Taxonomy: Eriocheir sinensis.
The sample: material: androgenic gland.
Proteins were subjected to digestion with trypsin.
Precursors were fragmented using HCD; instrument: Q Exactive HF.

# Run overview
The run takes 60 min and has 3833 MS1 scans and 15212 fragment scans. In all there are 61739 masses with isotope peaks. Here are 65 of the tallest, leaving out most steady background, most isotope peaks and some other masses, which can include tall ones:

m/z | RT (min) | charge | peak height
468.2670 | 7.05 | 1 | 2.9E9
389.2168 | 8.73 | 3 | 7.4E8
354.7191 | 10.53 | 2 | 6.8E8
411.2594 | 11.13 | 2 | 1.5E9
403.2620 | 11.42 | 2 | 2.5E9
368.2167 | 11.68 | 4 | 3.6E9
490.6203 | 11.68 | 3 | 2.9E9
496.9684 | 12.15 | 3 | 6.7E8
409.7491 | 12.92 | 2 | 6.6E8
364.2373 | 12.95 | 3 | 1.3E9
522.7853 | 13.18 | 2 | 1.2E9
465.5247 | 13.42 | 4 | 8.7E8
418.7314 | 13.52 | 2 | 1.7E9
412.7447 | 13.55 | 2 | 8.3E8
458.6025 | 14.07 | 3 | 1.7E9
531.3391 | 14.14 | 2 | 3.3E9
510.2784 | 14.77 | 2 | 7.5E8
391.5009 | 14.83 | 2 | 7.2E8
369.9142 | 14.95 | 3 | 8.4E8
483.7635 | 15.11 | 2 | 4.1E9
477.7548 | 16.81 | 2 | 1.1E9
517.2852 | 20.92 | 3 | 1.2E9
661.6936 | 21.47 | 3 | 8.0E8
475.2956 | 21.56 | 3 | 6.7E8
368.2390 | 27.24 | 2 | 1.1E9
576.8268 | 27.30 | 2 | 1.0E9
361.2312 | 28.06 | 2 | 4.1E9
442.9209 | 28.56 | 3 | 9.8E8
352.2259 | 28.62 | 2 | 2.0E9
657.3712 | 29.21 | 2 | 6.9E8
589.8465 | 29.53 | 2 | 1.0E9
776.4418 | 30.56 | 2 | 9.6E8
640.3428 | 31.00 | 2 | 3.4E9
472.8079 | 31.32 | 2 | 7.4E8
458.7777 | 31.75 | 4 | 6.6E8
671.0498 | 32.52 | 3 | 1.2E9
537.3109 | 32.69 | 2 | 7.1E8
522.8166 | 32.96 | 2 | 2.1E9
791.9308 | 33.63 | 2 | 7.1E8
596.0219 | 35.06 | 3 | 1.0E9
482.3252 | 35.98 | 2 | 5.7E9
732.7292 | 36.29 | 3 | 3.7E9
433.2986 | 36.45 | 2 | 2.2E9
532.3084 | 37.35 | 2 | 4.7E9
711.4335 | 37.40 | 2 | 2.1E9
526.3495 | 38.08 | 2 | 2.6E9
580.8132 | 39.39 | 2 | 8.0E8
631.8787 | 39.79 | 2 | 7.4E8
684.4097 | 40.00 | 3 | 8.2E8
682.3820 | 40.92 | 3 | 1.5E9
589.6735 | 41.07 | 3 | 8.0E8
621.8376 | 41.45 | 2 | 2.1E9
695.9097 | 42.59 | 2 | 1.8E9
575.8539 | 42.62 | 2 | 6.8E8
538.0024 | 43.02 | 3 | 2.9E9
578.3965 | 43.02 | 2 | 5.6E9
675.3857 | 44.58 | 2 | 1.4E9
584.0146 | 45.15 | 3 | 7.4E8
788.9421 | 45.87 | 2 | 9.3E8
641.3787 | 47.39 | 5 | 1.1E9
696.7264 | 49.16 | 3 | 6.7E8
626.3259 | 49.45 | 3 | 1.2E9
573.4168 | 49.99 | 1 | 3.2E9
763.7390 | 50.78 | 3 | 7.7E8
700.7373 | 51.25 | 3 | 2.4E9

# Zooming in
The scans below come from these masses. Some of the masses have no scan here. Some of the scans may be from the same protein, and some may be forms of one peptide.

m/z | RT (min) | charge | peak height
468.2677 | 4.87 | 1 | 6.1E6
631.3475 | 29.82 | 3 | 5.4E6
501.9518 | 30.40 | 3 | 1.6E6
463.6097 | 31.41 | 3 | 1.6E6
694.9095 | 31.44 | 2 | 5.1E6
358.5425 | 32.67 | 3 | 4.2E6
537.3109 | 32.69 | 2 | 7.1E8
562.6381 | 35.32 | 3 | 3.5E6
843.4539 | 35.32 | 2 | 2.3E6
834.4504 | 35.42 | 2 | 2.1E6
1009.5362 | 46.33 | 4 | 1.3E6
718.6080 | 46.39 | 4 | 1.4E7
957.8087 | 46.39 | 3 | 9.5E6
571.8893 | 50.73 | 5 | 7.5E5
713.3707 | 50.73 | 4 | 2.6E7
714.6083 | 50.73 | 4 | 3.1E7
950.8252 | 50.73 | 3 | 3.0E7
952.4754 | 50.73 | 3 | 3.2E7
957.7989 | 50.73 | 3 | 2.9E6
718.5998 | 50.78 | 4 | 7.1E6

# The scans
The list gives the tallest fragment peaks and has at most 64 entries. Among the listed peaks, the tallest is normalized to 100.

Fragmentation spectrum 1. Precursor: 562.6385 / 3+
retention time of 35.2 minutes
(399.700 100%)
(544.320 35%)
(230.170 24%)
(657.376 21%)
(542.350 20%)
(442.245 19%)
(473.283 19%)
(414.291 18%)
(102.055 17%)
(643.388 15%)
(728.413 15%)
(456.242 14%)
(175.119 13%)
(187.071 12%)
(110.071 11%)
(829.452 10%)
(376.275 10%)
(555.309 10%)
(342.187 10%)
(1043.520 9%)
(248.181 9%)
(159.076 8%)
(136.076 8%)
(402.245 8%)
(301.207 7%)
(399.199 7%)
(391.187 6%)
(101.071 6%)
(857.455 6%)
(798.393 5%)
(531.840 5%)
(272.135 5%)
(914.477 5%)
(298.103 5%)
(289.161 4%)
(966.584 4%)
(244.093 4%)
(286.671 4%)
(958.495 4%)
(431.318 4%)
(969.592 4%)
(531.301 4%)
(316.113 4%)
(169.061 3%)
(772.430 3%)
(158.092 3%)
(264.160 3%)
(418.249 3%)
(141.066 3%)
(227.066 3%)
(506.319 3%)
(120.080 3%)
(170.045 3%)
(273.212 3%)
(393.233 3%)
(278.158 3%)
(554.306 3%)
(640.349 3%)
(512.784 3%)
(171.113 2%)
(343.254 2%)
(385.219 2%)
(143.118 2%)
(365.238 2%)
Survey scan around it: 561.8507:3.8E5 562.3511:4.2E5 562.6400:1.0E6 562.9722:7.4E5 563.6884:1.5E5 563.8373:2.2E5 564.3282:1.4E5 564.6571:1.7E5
Rank 1: (+229.16)-ALQN(+0.98)AEGEVAALNR
P(correct): 0.99
From: Tropomyosin (A4URH3, Eriocheir sinensis)
Identified fragments: y5 = 544.320, tag ion = 230.170, b4 = 657.376, b3 = 542.350, y4 = 473.283, b2 = 414.291, E immonium = 102.055, y6 = 643.388, b5 = 728.413, y1 = 175.119, y8 = 829.452, b8 = 1043.520, y3 = 402.245, b1 = 301.207, Q immonium = 101.071, b6 = 857.455, y2-17 = 272.135, b7 = 914.477, internal N(+0.98)AE-18 = 298.103, y2 = 289.161, y9 = 958.495, internal N(+0.98)AE = 316.113, y7 = 772.430, y1-17 = 158.092, a1 = 273.212, b4-17 = 640.349, y3-17 = 385.219

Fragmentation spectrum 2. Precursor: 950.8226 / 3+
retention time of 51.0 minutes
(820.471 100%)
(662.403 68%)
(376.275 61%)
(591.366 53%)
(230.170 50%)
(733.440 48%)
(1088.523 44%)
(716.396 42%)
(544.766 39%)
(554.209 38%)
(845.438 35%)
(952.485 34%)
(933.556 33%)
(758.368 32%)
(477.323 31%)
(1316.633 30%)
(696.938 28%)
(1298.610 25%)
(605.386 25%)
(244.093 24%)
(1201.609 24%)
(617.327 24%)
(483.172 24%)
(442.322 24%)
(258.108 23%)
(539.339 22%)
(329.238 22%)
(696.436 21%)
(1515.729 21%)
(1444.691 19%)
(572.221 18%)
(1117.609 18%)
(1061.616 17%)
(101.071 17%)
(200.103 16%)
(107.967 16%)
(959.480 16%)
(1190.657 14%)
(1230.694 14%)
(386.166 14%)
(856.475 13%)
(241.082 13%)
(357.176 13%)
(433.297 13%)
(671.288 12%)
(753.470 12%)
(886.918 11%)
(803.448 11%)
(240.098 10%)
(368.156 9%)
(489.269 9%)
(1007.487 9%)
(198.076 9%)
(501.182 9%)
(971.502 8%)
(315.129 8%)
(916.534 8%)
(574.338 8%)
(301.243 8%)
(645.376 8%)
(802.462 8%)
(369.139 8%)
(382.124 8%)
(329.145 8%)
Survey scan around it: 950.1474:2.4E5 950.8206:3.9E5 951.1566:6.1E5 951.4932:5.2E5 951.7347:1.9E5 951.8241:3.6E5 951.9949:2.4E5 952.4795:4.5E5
Rank 1: (+229.16)-M(+15.99)QQVENELDQAQEQLSAANTK(+229.16) picked at isotope +1
P(correct): 0.85
Other candidates: something unlisted (prob. 0.15)
From: Tropomyosin (A4URH3, Eriocheir sinensis)
Identified fragments: y6 = 820.471, y4 = 662.403, y1 = 376.275, y3 = 591.366, tag ion = 230.170, y5 = 733.440, y7 = 933.556, y2 = 477.323, y8 = 1061.616, Q immonium = 101.071, y9 = 1190.657, internal QEQ = 386.166, internal QVE = 357.176, y6-17 = 803.448, internal QEQ-18 = 368.156, internal DQA = 315.129, y7-17 = 916.534, y3-17 = 574.338, y4-17 = 645.376, y6-18 = 802.462, internal AQE = 329.145

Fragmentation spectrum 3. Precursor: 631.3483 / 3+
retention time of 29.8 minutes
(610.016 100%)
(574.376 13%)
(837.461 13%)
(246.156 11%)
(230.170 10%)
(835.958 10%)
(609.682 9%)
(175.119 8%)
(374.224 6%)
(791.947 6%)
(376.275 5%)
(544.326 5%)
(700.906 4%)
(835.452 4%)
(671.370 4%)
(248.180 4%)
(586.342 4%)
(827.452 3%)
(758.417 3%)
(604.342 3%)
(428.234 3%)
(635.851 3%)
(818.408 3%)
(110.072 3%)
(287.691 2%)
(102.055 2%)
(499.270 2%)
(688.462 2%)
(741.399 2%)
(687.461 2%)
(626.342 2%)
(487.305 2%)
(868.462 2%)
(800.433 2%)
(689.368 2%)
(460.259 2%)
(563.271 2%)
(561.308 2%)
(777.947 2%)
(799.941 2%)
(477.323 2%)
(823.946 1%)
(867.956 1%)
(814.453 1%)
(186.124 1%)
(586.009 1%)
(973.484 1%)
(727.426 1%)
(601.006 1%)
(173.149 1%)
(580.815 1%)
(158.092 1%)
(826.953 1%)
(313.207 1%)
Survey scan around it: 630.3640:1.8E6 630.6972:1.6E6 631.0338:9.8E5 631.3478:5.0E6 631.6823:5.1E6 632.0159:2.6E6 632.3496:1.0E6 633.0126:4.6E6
Rank 1: (+229.16)-M(+15.99)DALENQLK(+229.16)EAR
P(correct): 0.90
From: Tropomyosin (A4URH3, Eriocheir sinensis)
Identified fragments: precursor-64(3+) = 610.016, y2 = 246.156, tag ion = 230.170, y1 = 175.119, y7(2+) = 544.326, y10(2+) = 700.906, y11(2+) = 758.417, b2-64 = 428.234, E immonium = 102.055, b3-64 = 499.270, b5-64 = 741.399, y6(2+) = 487.305, b3 = 563.271, b10(2+) = 823.946, y1-17 = 158.092

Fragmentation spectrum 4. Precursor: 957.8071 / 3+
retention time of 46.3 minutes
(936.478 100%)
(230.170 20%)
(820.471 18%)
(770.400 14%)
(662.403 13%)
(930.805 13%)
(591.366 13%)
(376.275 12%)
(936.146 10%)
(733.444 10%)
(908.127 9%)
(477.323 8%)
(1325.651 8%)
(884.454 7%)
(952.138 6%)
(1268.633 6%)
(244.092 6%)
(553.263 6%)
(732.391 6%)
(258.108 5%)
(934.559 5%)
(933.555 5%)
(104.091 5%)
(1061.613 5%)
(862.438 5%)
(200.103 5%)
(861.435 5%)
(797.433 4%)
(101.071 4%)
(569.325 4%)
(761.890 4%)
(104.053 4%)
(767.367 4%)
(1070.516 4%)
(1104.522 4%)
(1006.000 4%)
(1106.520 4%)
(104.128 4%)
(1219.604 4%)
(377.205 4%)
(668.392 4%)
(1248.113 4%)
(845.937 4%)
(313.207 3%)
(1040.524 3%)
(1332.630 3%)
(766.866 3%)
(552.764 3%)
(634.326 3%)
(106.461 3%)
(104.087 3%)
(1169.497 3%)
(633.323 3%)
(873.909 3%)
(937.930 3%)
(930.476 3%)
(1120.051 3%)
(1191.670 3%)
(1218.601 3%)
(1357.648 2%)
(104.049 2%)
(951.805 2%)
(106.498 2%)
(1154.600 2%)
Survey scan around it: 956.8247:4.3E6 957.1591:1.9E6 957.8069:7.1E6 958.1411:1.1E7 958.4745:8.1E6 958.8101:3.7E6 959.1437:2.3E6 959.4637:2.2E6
Rank 1: (+229.16)-M(+15.99)QQVENELDQAQEQLSAANTK(+229.16) and a sodium ion in place of a proton (+21.982 Da), position not fixed by the fragments
P(correct): 0.90
From: Tropomyosin (A4URH3, Eriocheir sinensis)
Identified fragments: precursor-64(3+) = 936.478, tag ion = 230.170, y6 = 820.471, y12(2+) = 770.400, y4 = 662.403, y3 = 591.366, y1 = 376.275, y5 = 733.444, y2 = 477.323, y14(2+) = 884.454, precursor-17(3+) = 952.138, b9-64 = 1268.633, b4 = 732.391, y7 M+1 = 934.559, y7 = 933.555, y8 = 1061.613, b5 M+1 = 862.438, b5 = 861.435, b5-64 = 797.433, Q immonium = 101.071, b3-64 = 569.325, y12-17(2+) = 761.890, M immonium = 104.053, y17(2+) = 1070.516, b7 = 1104.522, y16(2+) = 1006.000, b1 = 377.205, b4-64 = 668.392, y20(2+) = 1248.113, b7-64 = 1040.524, b9 = 1332.630, b3 = 633.323, y18(2+) = 1120.051, precursor-18(3+) = 951.805

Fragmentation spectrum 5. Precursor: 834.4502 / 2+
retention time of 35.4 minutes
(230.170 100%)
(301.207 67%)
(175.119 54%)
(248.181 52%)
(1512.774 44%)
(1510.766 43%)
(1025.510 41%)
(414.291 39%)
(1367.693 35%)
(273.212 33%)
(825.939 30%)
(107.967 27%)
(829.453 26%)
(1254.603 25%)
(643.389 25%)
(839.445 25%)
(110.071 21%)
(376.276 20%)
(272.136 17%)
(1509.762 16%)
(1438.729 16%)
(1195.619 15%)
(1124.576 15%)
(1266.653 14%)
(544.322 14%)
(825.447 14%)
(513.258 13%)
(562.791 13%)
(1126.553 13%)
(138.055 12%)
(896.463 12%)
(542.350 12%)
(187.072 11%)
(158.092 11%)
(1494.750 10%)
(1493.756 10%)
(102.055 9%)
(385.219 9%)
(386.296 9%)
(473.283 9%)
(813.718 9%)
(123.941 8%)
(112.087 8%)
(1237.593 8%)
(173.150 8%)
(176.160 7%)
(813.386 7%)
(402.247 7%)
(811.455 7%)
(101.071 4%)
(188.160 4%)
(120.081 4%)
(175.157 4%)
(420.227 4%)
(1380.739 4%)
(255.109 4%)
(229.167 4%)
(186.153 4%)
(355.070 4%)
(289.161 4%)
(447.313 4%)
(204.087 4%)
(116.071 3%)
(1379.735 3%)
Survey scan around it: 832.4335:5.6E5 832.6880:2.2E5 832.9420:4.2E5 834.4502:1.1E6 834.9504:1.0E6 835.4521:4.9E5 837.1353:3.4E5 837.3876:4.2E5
Relative to scan 1, the neutral mass is about 18.01 Da lighter. The peaks in common include that scan's b3, y1, y2, y3, y4, y5, y6 and y8. Moved by the same mass: that scan's b6 to 839.445, b7 to 896.463, b8 to 1025.510.
Rank 1: (+229.16)-ALQN(-17.03)AEGEVAALNR
P(correct): 0.70
Other candidates: something unlisted (prob. 0.30)
From: Tropomyosin (A4URH3, Eriocheir sinensis), if the peptide is right
Identified fragments: tag ion = 230.170, b1 = 301.207, y1 = 175.119, b8 = 1025.510, b2 = 414.291, y13 = 1367.693, a1 = 273.212, precursor-17(2+) = 825.939, y8 = 829.453, y12 = 1254.603, y6 = 643.389, b6 = 839.445, y2-17 = 272.136, b10 = 1195.619, b9 = 1124.576, b11 = 1266.653, y5 = 544.322, precursor-18(2+) = 825.447, y11 = 1126.553, b7 = 896.463, b3 = 542.350, internal EG = 187.072, y1-17 = 158.092, E immonium = 102.055, y3-17 = 385.219, a2 = 386.296, y4 = 473.283, R-17 immonium = 112.087, y3 = 402.247, a6 = 811.455, Q immonium = 101.071, b12 M+1 = 1380.739, y2 = 289.161, b12 = 1379.735

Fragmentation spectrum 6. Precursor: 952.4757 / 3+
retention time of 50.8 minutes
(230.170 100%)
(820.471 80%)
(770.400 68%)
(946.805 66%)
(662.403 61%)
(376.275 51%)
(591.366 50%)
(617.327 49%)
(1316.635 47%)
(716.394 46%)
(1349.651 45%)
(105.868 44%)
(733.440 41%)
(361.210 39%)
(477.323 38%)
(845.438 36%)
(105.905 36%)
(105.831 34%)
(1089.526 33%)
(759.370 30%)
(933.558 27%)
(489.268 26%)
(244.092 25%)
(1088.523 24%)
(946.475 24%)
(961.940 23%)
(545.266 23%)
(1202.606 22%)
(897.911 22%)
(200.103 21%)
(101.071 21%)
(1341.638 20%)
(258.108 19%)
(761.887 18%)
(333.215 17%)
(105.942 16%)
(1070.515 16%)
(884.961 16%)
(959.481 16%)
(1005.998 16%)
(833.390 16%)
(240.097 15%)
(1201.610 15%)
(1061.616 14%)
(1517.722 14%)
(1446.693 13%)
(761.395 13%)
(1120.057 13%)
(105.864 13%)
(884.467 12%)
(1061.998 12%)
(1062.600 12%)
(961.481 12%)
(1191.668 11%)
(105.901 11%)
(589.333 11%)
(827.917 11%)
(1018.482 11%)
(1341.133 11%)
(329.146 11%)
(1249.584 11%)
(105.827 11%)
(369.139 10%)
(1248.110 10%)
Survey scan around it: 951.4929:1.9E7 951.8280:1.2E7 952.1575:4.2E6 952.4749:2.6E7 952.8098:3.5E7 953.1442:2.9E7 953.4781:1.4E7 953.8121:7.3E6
Compared with scan 4, this peptide measures about 15.99 Da lighter. The peaks in common include scan 4's y6, y7, y8, y12(2+), y16(2+), y17(2+), y18(2+) and y20(2+). Shifted by that mass: that scan's b1 to 361.210, b3 to 617.327, b4 to 716.394, b5 to 845.438, b7 to 1088.523.
Rank 1: (+229.16)-MQQVENELDQAQEQLSAANTK(+229.16) + a sodium ion in place of a proton (+21.982 Da) (site open)
P(correct): 0.90
From: Tropomyosin (A4URH3, Eriocheir sinensis)
Identified fragments: tag ion = 230.170, y6 = 820.471, y12(2+) = 770.400, precursor-17(3+) = 946.805, y4 = 662.403, y1 = 376.275, y3 = 591.366, b3 = 617.327, b9 = 1316.635, b4 = 716.394, y5 = 733.440, b1 = 361.210, y2 = 477.323, b5 = 845.438, y7 = 933.558, b2 = 489.268, internal EN = 244.092, b7 = 1088.523, precursor-18(3+) = 946.475, internal QA = 200.103, Q immonium = 101.071, y12-17(2+) = 761.887, a1 = 333.215, y17(2+) = 1070.515, b6 = 959.481, y16(2+) = 1005.998, b8 = 1201.610, y8 = 1061.616, y12-18(2+) = 761.395, y18(2+) = 1120.057, y17-17(2+) = 1061.998, a3 = 589.333, y13(2+) = 827.917, y20(2+) = 1248.110

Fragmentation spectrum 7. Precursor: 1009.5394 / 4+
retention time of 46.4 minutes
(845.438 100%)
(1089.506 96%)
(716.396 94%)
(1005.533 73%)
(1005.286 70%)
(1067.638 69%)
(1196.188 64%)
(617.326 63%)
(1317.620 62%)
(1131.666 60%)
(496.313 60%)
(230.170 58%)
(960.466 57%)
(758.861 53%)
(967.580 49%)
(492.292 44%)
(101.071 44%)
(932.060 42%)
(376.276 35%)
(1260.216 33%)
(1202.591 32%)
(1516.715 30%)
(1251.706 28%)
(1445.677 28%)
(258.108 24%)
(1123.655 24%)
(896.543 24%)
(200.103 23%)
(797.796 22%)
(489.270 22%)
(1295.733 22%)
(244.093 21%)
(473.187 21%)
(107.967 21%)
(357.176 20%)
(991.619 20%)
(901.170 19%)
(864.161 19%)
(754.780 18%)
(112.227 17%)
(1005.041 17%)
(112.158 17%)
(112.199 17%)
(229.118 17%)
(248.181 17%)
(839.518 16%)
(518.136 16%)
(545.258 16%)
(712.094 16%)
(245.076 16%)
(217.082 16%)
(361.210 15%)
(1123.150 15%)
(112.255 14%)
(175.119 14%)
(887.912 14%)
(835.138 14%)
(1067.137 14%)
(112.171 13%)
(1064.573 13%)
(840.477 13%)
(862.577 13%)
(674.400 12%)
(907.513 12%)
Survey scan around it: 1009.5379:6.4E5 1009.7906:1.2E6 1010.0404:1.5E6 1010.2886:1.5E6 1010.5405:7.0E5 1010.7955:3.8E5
Relative to scan 6, the neutral mass is about 1179.72 Da heavier. The peaks in common include that scan's b1, b2, b3, b4, b5 and y1.
Rank 1: (+229.16)-MQQVEN(+0.98)ELDQAQEQLSAANTK(+229.16)LDEK(+229.16)EK(+229.16)
P(correct): 0.99
From: Tropomyosin (A4URH3, Eriocheir sinensis)
Identified fragments: b5 = 845.438, b7 = 1089.506, b4 = 716.396, precursor-17(4+) M+1 = 1005.533, precursor-17(4+) = 1005.286, y13(2+) = 1067.638, y15(2+) = 1196.188, b3 = 617.326, b9 = 1317.620, y14(2+) = 1131.666, y4(2+) = 496.313, tag ion = 230.170, b6 = 960.466, y11(2+) = 967.580, Q immonium = 101.071, y10(2+) = 932.060, y1 = 376.276, y16(2+) = 1260.216, b8 = 1202.591, b11 = 1516.715, y16-17(2+) = 1251.706, b10 = 1445.677, internal QE = 258.108, y14-17(2+) M+1 = 1123.655, y9(2+) = 896.543, internal QA = 200.103, y15(3+) = 797.796, b2 = 489.270, y17(2+) = 1295.733, internal DQ = 244.093, internal VEN(+0.98)E = 473.187, internal QVE = 357.176, y4 = 991.619, y17(3+) = 864.161, y14(3+) = 754.780, precursor-18(4+) = 1005.041, internal VE = 229.118, y8(2+) = 839.518, y13(3+) = 712.094, internal EN(+0.98) = 245.076, internal EN(+0.98)-28 = 217.082, b1 = 361.210, y14-17(2+) = 1123.150, y16(3+) = 840.477, y3 = 862.577, y12(3+) = 674.400

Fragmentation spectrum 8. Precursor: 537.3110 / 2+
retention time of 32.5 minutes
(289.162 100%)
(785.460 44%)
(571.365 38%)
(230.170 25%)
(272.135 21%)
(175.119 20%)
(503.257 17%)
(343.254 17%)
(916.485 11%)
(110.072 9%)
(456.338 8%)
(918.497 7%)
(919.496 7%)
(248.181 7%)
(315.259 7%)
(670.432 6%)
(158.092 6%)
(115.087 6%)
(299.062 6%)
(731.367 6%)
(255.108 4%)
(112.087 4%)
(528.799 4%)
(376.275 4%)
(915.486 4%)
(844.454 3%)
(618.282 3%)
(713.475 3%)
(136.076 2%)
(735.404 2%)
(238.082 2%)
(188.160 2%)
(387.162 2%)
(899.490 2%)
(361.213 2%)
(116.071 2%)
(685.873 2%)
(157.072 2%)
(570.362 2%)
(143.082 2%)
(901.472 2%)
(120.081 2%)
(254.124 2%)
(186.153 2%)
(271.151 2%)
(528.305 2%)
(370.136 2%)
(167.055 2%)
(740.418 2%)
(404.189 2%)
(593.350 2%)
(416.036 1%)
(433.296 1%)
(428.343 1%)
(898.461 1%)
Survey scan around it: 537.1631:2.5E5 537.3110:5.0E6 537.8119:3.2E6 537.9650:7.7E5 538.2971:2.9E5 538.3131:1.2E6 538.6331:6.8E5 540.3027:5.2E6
Rank 1: (+229.16)-LLDVDNR
P(correct): 0.99
From: Cytochrome c oxidase subunit 2 (COX2, Q53E77, Eriocheir sinensis)
Identified fragments: y2 = 289.162, b5 = 785.460, b3 = 571.365, tag ion = 230.170, y2-17 = 272.135, y1 = 175.119, y4 = 503.257, b1 = 343.254, b2 = 456.338, a1 = 315.259, b4 = 670.432, y1-17 = 158.092, y6 = 731.367, R-17 immonium = 112.087, precursor-17(2+) = 528.799, y5 = 618.282, y3-17 = 387.162, y2-18 = 271.151, precursor-18(2+) = 528.305, y3 = 404.189, a2 = 428.343

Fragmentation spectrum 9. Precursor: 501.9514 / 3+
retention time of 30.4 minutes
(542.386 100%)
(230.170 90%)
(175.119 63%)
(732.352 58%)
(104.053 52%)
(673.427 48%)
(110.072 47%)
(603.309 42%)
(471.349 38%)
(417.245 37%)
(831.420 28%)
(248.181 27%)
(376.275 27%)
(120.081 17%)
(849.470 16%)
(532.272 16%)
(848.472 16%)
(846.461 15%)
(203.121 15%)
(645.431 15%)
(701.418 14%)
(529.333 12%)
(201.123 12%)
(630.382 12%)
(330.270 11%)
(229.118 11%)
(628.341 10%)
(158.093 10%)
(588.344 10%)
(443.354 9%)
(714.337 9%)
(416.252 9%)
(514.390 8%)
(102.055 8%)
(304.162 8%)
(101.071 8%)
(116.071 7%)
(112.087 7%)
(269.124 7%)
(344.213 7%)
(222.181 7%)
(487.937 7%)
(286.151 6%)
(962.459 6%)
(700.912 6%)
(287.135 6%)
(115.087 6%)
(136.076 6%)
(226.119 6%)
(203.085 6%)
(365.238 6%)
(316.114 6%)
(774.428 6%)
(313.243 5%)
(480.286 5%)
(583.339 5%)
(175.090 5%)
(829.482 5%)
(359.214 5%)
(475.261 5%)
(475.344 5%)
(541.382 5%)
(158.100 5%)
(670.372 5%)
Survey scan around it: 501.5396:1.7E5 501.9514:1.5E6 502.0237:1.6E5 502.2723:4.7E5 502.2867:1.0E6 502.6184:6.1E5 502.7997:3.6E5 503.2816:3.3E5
Rank 1: K(+229.16)LAMVEADLER
P(correct): 0.98
From: Tropomyosin (A4URH3, Eriocheir sinensis)
Identified fragments: b3 = 542.386, tag ion = 230.170, y1 = 175.119, y6 = 732.352, M immonium = 104.053, b4 = 673.427, y5 = 603.309, b2 = 471.349, y3 = 417.245, y7 = 831.420, y4 = 532.272, a4 = 645.431, internal VE-28 = 201.123, a1 = 330.270, internal VE = 229.118, y1-17 = 158.093, a2 = 443.354, y6-18 = 714.337, a3 = 514.390, E immonium = 102.055, y2 = 304.162, R-17 immonium = 112.087, y2-18 = 286.151, y8 = 962.459, y2-17 = 287.135, internal AM = 203.085, internal EAD = 316.114, internal AM-28 = 175.090

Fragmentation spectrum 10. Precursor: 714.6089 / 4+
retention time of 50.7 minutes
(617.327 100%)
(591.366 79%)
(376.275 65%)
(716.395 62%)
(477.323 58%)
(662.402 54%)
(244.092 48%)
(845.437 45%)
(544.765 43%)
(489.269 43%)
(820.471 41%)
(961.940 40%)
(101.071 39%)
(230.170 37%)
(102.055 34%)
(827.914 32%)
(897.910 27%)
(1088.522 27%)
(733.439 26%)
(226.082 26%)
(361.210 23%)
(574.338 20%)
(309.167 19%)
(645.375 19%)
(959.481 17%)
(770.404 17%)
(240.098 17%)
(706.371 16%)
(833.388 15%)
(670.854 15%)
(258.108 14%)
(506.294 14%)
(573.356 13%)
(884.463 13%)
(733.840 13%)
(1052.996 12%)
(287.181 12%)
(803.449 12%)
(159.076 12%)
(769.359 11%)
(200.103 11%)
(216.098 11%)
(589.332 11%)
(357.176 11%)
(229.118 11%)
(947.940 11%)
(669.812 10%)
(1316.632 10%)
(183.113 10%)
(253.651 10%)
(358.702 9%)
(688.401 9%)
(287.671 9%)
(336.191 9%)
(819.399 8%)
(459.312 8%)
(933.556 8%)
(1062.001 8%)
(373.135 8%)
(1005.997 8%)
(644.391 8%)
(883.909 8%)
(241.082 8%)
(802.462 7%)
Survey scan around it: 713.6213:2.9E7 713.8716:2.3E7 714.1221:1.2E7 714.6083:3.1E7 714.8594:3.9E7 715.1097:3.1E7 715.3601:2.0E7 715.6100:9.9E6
Rank 1: no reliable match

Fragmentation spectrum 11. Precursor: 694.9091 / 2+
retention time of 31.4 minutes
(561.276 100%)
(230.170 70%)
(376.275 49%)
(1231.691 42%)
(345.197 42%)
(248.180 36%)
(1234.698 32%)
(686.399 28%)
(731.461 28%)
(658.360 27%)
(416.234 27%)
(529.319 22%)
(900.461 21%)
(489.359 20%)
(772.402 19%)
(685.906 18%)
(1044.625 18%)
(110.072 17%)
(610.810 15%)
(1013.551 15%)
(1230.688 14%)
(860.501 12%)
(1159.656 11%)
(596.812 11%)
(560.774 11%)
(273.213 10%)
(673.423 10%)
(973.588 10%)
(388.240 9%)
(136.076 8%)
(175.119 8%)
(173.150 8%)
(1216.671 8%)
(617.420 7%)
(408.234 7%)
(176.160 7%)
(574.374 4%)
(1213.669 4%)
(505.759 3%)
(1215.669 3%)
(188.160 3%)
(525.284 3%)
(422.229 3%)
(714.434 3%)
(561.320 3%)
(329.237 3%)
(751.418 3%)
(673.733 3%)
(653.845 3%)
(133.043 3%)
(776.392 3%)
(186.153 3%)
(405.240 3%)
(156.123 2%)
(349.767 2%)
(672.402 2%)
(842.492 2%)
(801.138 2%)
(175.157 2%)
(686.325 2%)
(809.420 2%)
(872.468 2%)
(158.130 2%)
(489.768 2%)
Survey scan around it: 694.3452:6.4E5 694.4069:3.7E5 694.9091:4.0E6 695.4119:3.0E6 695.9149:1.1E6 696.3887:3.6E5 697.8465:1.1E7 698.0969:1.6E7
Rank 1: (+229.16)-DALENQLK(+229.16)
P(correct): 0.99
From: Tropomyosin (A4URH3, Eriocheir sinensis)
Identified fragments: tag ion = 230.170, y1 = 376.275, b1 = 345.197, precursor-17(2+) = 686.399, y4 = 731.461, b4 = 658.360, b2 = 416.234, b3 = 529.319, b6 = 900.461, y2 = 489.359, b5 = 772.402, precursor-18(2+) = 685.906, y7 = 1044.625, b7 = 1013.551, y5 = 860.501, y6 = 973.588, a2 = 388.240, y3 = 617.420, y4-17 = 714.434, y5-18 = 842.492, a6 = 872.468

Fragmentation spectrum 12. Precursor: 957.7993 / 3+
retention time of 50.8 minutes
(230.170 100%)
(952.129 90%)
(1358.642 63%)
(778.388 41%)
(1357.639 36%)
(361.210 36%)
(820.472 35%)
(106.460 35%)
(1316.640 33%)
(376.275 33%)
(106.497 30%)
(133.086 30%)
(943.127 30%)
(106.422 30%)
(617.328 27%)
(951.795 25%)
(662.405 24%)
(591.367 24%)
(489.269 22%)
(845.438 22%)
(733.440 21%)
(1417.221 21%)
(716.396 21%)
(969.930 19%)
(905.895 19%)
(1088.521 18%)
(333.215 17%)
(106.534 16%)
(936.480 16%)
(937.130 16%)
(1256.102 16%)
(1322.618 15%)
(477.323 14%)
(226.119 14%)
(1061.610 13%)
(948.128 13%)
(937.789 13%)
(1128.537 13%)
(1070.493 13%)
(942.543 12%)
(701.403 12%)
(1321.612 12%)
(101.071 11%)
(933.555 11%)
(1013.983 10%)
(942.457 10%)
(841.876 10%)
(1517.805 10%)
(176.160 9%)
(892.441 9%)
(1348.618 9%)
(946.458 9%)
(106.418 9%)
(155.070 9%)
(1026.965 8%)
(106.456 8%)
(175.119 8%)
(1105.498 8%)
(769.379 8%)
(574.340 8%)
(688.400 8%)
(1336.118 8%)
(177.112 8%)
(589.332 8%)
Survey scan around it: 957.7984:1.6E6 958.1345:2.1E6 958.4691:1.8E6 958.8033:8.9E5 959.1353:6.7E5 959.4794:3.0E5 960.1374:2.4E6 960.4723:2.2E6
Relative to scan 6, this peptide measures about 15.97 Da heavier. The peaks in common include that scan's y1, y2, y3, y4, y5, y6, y7 and y8. Shifted by that mass, divided by the ion's charge: scan 6's y16(2+) to 1013.983, y20(2+) to 1256.102.
Rank 1: (+229.16)-MQQVENELDQAQEQLSAANTK(+229.16) with a calcium ion in place of two protons (+37.947 Da) (unlocalised)
P(correct): 0.90
From: Tropomyosin (A4URH3, Eriocheir sinensis)
Identified fragments: tag ion = 230.170, precursor-17(3+) = 952.129, b1 = 361.210, y6 = 820.472, y1 = 376.275, b3 = 617.328, precursor-18(3+) = 951.795, y4 = 662.405, y3 = 591.367, b2 = 489.269, b5 = 845.438, y5 = 733.440, b4 = 716.396, b7 = 1088.521, a1 = 333.215, y20(2+) = 1256.102, y2 = 477.323, y8 = 1061.610, Q immonium = 101.071, y7 = 933.555, y16(2+) = 1013.983, b6-17 = 942.457, y12 = 1517.805, y14(2+) = 892.441, y3-17 = 574.340, a4 = 688.400, a3 = 589.332

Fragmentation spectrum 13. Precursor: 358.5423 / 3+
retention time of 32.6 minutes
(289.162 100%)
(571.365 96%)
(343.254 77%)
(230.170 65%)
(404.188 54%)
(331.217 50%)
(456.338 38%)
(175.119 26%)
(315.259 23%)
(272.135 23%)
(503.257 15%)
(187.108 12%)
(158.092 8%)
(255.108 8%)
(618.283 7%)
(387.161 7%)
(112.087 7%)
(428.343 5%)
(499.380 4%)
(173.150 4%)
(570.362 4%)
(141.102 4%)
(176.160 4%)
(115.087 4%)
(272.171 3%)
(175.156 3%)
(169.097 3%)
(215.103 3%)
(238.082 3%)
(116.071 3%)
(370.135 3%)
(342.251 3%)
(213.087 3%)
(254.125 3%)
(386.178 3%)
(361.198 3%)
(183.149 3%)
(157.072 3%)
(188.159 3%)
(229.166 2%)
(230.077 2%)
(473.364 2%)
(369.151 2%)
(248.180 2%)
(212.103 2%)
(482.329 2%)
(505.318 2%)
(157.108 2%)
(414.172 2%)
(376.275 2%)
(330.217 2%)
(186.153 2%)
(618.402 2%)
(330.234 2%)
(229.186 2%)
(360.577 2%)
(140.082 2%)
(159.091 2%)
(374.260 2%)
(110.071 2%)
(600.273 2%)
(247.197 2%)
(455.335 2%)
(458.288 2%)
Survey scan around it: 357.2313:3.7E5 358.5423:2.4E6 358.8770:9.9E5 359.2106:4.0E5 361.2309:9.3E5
The same neutral mass as scan 8, at another charge and at about the same time. The peaks in common include scan 8's b1, b2, b3, y1, y2, y3, y4 and y5.
Rank 1: (+229.16)-LLDVDNR
P(correct): 0.99
From: Cytochrome c oxidase subunit 2 (COX2, Q53E77, Eriocheir sinensis)
Identified fragments: y2 = 289.162, b3 = 571.365, b1 = 343.254, tag ion = 230.170, y3 = 404.188, b2 = 456.338, y1 = 175.119, a1 = 315.259, y2-17 = 272.135, y4 = 503.257, internal DV-28 = 187.108, y1-17 = 158.092, y5 = 618.283, y3-17 = 387.161, R-17 immonium = 112.087, a2 = 428.343, internal DV = 215.103, y3-18 = 386.178, internal DN = 230.077, y1-18 = 157.108, y5-18 = 600.273

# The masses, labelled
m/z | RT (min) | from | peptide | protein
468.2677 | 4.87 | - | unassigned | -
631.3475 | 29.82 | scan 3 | (+229.16)-M(+15.99)DALENQLK(+229.16)EAR | Tropomyosin (A4URH3)
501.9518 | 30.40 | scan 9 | K(+229.16)LAMVEADLER | Tropomyosin (A4URH3)
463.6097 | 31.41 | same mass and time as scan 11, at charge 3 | (+229.16)-DALENQLK(+229.16) | Tropomyosin (A4URH3)
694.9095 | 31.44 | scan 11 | (+229.16)-DALENQLK(+229.16) | Tropomyosin (A4URH3)
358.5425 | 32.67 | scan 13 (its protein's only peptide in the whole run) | (+229.16)-LLDVDNR | COX2 (rests on one peptide)
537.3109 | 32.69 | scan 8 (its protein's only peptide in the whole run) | (+229.16)-LLDVDNR | COX2 (rests on one peptide)
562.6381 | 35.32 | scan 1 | (+229.16)-ALQN(+0.98)AEGEVAALNR | Tropomyosin (A4URH3)
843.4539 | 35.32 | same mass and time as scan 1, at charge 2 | (+229.16)-ALQN(+0.98)AEGEVAALNR | Tropomyosin (A4URH3)
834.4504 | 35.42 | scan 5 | (+229.16)-ALQN(-17.03)AEGEVAALNR (uncertain) | Tropomyosin (A4URH3), if the peptide is right
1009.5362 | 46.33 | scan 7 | (+229.16)-MQQVEN(+0.98)ELDQAQEQLSAANTK(+229.16)LDEK(+229.16)EK(+229.16) | Tropomyosin (A4URH3)
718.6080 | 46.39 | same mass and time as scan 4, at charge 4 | (+229.16)-M(+15.99)QQVENELDQAQEQLSAANTK(+229.16) + a sodium ion in place of a proton (+21.982 Da) (site open) | Tropomyosin (A4URH3)
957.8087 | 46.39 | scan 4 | (+229.16)-M(+15.99)QQVENELDQAQEQLSAANTK(+229.16) with a sodium ion in place of a proton (+21.982 Da) (unlocalised) | Tropomyosin (A4URH3)
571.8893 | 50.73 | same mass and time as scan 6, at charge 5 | (+229.16)-MQQVENELDQAQEQLSAANTK(+229.16) with a sodium ion in place of a proton (+21.982 Da) (unlocalised) | Tropomyosin (A4URH3)
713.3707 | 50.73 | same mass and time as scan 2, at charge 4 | (+229.16)-M(+15.99)QQVENELDQAQEQLSAANTK(+229.16) picked at isotope +1 | Tropomyosin (A4URH3)
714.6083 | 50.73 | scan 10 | unassigned | -
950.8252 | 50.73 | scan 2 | (+229.16)-M(+15.99)QQVENELDQAQEQLSAANTK(+229.16) picked at isotope +1 | Tropomyosin (A4URH3)
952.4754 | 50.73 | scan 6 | (+229.16)-MQQVENELDQAQEQLSAANTK(+229.16) + a sodium ion in place of a proton (+21.982 Da) (site open) | Tropomyosin (A4URH3)
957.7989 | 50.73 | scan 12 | (+229.16)-MQQVENELDQAQEQLSAANTK(+229.16) with a calcium ion in place of two protons (+37.947 Da) (unlocalised) | Tropomyosin (A4URH3)
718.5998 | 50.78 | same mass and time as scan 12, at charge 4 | (+229.16)-MQQVENELDQAQEQLSAANTK(+229.16) with a calcium ion in place of two protons (+37.947 Da) (unlocalised) | Tropomyosin (A4URH3)

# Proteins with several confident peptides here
- Scans 1, 2, 3, 4, 6, 7, 9, 11 and 12: 6 peptides of Tropomyosin (A4URH3, Eriocheir sinensis). These scans cover residues 50-90, 141-152 and 168-178 of its 284 residues. Scan 5 may belong here too.